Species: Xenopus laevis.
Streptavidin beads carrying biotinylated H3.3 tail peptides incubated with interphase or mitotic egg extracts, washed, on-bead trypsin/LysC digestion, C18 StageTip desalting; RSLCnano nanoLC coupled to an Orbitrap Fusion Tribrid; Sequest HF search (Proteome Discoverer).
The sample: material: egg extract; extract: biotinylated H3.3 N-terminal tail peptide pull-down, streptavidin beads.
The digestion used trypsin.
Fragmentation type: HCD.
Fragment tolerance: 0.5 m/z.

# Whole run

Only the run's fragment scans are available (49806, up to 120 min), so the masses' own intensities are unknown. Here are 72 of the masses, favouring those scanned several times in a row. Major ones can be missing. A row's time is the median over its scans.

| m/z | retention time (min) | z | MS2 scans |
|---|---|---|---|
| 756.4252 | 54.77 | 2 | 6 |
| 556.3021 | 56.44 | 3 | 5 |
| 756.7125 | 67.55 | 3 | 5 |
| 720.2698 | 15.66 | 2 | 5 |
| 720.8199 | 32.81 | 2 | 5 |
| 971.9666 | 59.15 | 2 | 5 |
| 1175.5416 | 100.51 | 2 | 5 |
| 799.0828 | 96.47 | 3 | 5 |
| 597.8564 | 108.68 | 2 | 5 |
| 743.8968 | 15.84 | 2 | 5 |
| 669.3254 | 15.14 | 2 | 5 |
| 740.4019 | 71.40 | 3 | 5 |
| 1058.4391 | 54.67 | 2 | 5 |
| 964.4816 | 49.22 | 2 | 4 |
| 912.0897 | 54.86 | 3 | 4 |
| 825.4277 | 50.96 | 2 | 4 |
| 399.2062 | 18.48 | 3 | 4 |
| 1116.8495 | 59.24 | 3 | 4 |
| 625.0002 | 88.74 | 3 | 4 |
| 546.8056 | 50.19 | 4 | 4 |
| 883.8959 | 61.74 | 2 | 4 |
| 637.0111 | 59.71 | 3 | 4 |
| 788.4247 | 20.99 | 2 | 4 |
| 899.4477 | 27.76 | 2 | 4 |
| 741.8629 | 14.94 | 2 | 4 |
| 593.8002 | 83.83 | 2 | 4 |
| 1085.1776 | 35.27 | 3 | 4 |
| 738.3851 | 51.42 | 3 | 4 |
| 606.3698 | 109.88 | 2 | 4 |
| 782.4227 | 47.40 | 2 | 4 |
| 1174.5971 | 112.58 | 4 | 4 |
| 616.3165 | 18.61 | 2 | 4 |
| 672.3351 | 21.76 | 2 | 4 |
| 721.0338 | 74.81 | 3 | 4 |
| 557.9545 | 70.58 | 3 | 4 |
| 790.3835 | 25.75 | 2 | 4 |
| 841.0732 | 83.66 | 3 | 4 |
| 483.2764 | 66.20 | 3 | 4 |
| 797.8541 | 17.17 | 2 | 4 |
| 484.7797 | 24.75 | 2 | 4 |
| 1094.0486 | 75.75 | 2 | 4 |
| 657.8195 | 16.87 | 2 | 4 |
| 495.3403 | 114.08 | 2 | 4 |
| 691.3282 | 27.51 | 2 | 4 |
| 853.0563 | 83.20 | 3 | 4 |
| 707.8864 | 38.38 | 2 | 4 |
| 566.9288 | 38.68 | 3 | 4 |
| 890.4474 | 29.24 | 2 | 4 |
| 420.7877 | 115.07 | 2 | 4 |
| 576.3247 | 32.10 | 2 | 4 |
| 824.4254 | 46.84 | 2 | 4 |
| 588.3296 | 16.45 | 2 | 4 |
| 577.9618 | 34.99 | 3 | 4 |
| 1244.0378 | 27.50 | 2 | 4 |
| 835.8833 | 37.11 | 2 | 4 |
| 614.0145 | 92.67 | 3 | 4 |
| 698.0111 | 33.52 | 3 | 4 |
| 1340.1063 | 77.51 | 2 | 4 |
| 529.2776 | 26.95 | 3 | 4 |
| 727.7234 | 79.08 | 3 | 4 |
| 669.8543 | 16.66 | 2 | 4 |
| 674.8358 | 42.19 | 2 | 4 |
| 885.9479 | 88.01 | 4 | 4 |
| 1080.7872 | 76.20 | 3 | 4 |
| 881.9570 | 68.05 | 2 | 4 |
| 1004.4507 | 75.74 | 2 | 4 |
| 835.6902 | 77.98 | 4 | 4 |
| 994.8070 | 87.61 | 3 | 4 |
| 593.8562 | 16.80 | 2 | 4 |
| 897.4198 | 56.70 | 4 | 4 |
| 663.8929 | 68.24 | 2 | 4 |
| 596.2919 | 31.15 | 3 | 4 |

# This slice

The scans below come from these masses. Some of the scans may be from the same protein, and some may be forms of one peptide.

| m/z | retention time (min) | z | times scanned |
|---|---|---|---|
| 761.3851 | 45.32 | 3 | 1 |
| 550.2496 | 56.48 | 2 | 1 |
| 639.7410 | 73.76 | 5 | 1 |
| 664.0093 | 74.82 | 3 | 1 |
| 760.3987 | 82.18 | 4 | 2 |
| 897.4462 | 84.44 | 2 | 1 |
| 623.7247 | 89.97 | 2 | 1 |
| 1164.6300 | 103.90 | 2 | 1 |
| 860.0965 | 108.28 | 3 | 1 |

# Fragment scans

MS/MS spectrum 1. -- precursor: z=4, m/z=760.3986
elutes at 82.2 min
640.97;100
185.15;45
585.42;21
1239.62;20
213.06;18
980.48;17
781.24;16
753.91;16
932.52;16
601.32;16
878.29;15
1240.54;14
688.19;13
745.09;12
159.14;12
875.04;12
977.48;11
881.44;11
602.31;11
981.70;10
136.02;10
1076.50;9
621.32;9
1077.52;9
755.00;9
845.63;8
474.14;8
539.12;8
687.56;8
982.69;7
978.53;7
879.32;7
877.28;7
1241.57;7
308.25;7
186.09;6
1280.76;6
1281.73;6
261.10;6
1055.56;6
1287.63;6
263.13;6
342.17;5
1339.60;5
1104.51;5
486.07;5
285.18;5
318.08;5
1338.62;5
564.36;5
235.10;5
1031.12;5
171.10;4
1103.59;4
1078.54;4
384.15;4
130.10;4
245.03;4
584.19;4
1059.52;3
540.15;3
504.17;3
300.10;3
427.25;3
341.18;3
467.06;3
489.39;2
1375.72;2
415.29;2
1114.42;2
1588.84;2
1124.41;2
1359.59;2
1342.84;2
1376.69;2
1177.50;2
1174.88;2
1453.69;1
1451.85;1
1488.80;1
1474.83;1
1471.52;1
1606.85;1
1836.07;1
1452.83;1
ID: LVEGILHAPENGWGNLVYVVNYPKDNK - firm
Identified fragments: 130.10 [y1-NH3]; 136.02 [Y immonium]; 159.14 [W immonium]; 185.15 [a2]; 213.06 [b2]; 261.10 [y2]; 342.17 [b3]; 489.39 [y8(2+)]; 504.17 [y4]; 584.19 [y5-NH3]; 601.32 [y5]; 875.04 [y23-H2O(3+) or y23-NH3(3+)]; 878.29 [y7]; 879.32 [y7+i]; 977.48 [y8]; 978.53 [y8+i]; 1076.50 [y9]; 1103.59 [y19(2+)]; 1239.62 [y10]; 1240.54 [y10+i]; 1338.62 [y11]

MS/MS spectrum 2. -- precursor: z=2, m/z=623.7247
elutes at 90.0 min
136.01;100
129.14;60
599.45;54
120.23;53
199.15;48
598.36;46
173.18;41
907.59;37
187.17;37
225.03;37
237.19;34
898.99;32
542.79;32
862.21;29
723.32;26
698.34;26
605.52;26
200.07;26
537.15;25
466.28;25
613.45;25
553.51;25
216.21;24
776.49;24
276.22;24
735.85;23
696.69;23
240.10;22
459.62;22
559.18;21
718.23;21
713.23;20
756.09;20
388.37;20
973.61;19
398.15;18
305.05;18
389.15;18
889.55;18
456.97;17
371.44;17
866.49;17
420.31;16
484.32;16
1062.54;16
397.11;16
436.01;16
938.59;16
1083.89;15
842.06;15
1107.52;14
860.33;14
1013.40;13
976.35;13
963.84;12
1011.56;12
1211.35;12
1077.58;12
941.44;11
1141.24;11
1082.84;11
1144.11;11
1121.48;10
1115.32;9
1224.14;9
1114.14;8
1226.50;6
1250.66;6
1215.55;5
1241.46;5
ID: no confident match

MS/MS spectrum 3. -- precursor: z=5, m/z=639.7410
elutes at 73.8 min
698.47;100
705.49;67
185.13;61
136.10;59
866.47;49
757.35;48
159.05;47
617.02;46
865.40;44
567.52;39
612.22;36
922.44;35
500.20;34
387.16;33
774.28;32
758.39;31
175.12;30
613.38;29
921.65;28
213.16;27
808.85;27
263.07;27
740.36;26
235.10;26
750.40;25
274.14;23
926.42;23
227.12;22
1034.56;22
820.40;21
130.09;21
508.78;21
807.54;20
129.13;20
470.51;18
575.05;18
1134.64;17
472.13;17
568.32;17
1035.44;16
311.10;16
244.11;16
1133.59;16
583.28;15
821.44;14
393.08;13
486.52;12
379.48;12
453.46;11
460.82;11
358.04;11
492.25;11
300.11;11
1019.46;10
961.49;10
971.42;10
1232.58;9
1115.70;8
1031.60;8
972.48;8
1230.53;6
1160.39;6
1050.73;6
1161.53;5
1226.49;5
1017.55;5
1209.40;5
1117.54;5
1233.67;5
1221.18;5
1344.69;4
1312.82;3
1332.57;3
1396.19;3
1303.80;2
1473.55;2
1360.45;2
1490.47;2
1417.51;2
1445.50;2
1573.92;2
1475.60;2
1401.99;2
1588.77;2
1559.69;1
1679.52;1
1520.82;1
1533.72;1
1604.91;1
Compared with scan 1, this peptide measures about 156.10 Da heavier. Recurring here: scan 1's b2. Shifted by that mass, divided by the ion's charge: that scan's y5 to 757.35 (y6 here), y7 to 1034.56 (y8 here), y8 to 1133.59 (y9 here), y8(2+) to 567.52 (y9(2+) here), y9 to 1232.58 (y10 here).
ID: LVEGILHAPENGWGNLVYVVNYPKDNKR - good
Identified fragments: 136.10 [Y immonium]; 159.05 [W immonium]; 175.12 [y1]; 185.13 [a2]; 213.16 [b2]; 379.48 [y6(2+)]; 460.82 [y7(2+)]; 567.52 [y9(2+)]; 617.02 [y10(2+)]; 698.47 [y11(2+)]; 740.36 [y6-NH3]; 757.35 [y6]; 1017.55 [y8-NH3]; 1031.60 [b19(2+) or a10]; 1034.56 [y8]; 1035.44 [y8+i]; 1115.70 [y9-H2O]; 1133.59 [y9]; 1230.53 [b12]; 1232.58 [y10]; 1233.67 [y10+i]; 1332.57 [b24(2+)]; 1473.55 [b14]

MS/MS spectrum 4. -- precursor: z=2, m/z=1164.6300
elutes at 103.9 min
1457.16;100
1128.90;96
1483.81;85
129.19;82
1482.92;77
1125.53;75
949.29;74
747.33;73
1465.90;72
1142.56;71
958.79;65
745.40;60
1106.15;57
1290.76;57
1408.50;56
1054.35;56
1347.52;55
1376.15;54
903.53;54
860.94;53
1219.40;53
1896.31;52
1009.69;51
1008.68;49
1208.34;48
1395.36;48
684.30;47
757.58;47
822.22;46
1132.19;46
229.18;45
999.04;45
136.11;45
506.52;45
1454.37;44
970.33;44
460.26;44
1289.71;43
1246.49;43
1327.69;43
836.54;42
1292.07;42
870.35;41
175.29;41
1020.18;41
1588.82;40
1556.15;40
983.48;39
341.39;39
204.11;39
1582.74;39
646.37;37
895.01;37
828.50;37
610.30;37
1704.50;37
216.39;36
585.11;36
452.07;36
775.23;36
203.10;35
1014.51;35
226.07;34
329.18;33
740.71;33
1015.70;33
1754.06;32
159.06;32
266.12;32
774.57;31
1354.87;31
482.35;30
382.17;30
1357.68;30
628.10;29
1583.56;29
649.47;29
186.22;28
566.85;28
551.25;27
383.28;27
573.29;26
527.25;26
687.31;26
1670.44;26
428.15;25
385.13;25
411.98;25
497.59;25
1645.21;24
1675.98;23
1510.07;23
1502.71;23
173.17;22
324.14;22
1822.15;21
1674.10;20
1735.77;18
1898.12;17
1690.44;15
ID: unidentified

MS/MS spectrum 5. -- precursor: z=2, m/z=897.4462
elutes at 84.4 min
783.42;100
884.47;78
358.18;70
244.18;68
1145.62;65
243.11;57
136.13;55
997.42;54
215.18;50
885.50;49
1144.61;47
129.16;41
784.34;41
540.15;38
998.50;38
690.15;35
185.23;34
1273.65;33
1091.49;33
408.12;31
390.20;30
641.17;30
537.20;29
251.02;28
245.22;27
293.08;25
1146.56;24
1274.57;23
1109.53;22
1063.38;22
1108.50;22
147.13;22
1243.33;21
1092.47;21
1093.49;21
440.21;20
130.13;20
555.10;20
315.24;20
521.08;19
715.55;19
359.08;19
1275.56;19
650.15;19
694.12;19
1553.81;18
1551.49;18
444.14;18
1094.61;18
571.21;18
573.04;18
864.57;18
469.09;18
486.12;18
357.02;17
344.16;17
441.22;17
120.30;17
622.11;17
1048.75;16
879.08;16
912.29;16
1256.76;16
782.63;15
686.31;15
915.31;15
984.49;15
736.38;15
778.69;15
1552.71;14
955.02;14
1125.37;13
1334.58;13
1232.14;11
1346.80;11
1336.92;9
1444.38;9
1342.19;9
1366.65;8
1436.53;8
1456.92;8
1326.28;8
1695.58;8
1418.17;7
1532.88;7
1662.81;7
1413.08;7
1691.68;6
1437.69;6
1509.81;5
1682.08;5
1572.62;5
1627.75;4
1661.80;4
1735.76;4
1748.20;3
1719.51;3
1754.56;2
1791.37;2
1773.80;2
ID: IEDYEFLTPLEEAPK - firm
Identified fragments: 129.16 [y1-H2O]; 136.13 [Y immonium]; 147.13 [y1]; 215.18 [a2]; 243.11 [b2]; 244.18 [y2]; 315.24 [y3]; 358.18 [b3]; 359.08 [b3+i]; 444.14 [y4]; 521.08 [b4]; 573.04 [y10(2+)]; 650.15 [b5]; 686.31 [y6]; 783.42 [y7]; 784.34 [y7+i]; 884.47 [y8]; 885.50 [y8+i]; 997.42 [y9]; 998.50 [y9+i]; 1108.50 [b9]; 1144.61 [y10]; 1273.65 [y11]; 1274.57 [y11+i]; 1532.88 [b13-H2O]; 1662.81 [y14-H2O]

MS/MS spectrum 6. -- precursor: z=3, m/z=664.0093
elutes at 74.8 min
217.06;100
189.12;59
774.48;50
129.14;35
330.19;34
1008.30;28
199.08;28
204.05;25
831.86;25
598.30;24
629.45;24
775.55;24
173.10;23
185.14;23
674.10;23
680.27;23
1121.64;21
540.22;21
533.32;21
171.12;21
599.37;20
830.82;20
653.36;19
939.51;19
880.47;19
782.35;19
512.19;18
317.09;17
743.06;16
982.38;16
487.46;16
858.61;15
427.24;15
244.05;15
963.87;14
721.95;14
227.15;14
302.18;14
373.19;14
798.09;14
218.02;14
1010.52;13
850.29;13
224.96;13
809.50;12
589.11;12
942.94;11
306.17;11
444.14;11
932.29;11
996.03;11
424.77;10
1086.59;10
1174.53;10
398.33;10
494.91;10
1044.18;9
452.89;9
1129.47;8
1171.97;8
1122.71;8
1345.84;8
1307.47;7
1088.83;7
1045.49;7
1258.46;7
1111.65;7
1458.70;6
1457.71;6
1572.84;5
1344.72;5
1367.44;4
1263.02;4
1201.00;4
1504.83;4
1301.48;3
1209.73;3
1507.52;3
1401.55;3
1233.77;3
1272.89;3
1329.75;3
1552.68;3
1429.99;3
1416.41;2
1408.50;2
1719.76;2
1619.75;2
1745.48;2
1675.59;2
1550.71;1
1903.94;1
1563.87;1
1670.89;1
ID: SEIISDSHIQSIFTDIGK - firm
Identified fragments: 129.14 [y1-H2O]; 189.12 [a2]; 199.08 [b2-H2O]; 204.05 [y2]; 217.06 [b2]; 302.18 [a3]; 317.09 [y3]; 330.19 [b3]; 512.19 [b5-H2O]; 533.32 [y5]; 680.27 [y6]; 721.95 [y13-H2O(2+)]; 774.48 [y14(2+)]; 830.82 [y15(2+)]; 880.47 [y8]; 942.94 [y17-H2O(2+)]; 982.38 [b9]; 1121.64 [y10]; 1122.71 [y10+i]; 1345.84 [y12]; 1457.71 [b13]; 1458.70 [b13+i]

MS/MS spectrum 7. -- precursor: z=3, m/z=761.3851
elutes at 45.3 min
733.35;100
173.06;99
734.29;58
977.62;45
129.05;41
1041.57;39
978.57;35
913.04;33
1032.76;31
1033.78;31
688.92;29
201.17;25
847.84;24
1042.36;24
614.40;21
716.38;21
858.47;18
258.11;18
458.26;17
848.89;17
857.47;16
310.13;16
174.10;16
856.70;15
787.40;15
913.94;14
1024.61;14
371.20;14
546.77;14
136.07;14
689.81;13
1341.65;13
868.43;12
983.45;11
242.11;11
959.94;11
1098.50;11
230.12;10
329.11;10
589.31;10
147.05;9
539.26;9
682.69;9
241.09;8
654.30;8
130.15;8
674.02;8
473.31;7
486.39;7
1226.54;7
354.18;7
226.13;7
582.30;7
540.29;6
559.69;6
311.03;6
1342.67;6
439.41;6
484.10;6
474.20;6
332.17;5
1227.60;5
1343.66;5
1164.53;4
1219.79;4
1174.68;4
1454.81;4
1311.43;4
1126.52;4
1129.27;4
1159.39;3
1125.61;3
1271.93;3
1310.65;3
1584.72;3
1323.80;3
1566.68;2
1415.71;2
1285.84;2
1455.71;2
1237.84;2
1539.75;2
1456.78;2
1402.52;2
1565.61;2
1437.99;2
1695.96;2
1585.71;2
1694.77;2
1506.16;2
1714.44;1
ID: SLQEIQELDKDDESLTKYK - firm
Identified fragments: 129.05 [y1-H2O]; 136.07 [Y immonium]; 147.05 [y1]; 173.06 [a2]; 201.17 [b2]; 310.13 [y2]; 329.11 [b3]; 458.26 [b4]; 539.26 [y4]; 847.84 [y14-H2O(2+) or y14-NH3(2+)]; 856.70 [y14(2+)]; 868.43 [y7]; 913.04 [y15(2+)]; 977.62 [y16(2+)]; 983.45 [y8]; 1032.76 [y17-H2O(2+)]; 1041.57 [y17(2+)]; 1098.50 [y9]; 1226.54 [y10]; 1227.60 [y10+i]; 1341.65 [y11]; 1342.67 [y11+i]; 1454.81 [y12]; 1455.71 [y12+i]

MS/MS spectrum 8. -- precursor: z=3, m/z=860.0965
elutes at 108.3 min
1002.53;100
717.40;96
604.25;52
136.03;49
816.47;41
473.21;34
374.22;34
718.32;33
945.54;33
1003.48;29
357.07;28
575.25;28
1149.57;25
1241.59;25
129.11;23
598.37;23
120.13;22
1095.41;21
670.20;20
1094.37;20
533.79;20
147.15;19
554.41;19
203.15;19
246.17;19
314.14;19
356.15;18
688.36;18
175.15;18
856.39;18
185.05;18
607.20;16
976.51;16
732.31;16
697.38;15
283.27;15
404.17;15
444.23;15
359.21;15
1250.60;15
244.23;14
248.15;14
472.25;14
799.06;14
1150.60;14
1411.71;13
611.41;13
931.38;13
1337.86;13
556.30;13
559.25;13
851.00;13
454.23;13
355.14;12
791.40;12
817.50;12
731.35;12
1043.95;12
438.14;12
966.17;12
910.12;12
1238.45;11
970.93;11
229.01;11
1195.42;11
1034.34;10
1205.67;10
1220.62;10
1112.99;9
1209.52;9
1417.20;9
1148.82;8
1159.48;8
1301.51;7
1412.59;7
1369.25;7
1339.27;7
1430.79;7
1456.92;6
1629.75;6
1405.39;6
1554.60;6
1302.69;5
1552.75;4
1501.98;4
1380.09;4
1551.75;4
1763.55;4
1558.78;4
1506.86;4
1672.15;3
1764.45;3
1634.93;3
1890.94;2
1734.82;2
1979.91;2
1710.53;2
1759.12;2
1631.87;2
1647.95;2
ID: TTEQDLKDYFSTFGEVIMVQVK - firm
Identified fragments: 120.13 [F immonium]; 129.11 [y1-H2O]; 136.03 [Y immonium]; 147.15 [y1]; 175.15 [a2]; 185.05 [b2-H2O]; 203.15 [b2]; 246.17 [y2]; 314.14 [b3-H2O]; 356.15 [y3-H2O]; 359.21 [y6(2+)]; 374.22 [y3]; 473.21 [y4]; 575.25 [b5]; 604.25 [y5]; 670.20 [b6-H2O]; 688.36 [b6]; 717.40 [y6]; 718.32 [y6+i]; 816.47 [y7]; 931.38 [b8 or b16(2+)]; 945.54 [y8]; 1002.53 [y9]; 1003.48 [y9+i]; 1149.57 [y10]; 1150.60 [y10+i]; 1241.59 [b10]; 1250.60 [y11]; 1558.78 [b13-H2O]; 1629.75 [y14-H2O]; 1647.95 [y14]; 1890.94 [y16]

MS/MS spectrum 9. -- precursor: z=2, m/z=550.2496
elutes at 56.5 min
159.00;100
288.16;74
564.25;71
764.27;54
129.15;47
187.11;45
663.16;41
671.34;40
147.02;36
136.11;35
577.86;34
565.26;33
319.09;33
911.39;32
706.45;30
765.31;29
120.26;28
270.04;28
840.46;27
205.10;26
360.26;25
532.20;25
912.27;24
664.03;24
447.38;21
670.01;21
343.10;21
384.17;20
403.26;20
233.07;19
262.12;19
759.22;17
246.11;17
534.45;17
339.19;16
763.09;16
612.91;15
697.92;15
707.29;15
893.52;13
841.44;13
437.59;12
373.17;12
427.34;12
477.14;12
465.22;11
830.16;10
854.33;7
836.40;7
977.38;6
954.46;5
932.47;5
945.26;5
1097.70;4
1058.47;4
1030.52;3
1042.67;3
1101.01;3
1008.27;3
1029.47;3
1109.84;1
ID: GMFTMEDLR - firm
Identified fragments: 270.04 [y2-H2O]; 288.16 [y2]; 403.26 [y3]; 532.20 [y4]; 663.16 [y5]; 764.27 [y6]; 765.31 [y6+i]; 911.39 [y7]

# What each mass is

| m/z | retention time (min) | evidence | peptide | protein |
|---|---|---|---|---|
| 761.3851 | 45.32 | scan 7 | SLQEIQELDKDDESLTKYK | arhgdig.S |
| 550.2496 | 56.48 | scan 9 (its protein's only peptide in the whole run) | GMFTMEDLR | atp6s14 (rests on one peptide) |
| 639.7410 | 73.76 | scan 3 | LVEGILHAPENGWGNLVYVVNYPKDNKR | tardbp.S |
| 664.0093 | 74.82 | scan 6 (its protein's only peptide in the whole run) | SEIISDSHIQSIFTDIGK | Nuclear pore complex protein Nup160 (A0A974HN51) (rests on one peptide) |
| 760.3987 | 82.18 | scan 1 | LVEGILHAPENGWGNLVYVVNYPKDNK | tardbp.S |
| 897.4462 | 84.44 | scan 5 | IEDYEFLTPLEEAPK | arhgdig.S |
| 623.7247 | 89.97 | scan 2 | not assigned | - |
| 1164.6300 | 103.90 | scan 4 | not assigned | - |
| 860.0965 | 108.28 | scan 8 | TTEQDLKDYFSTFGEVIMVQVK | tardbp.S |

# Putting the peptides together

- Scans 1, 3 and 8: 3 peptides of TAR DNA-binding protein 43 (tardbp.S, A0A8J0TE74). These scans cover residues 61-88 and 120-141 of its 413 residues.
- Scans 5 and 7: 2 peptides of MGC81977 protein (arhgdig.S, Q68F32). These scans cover residues 29-47 and 148-162 of its 199 residues.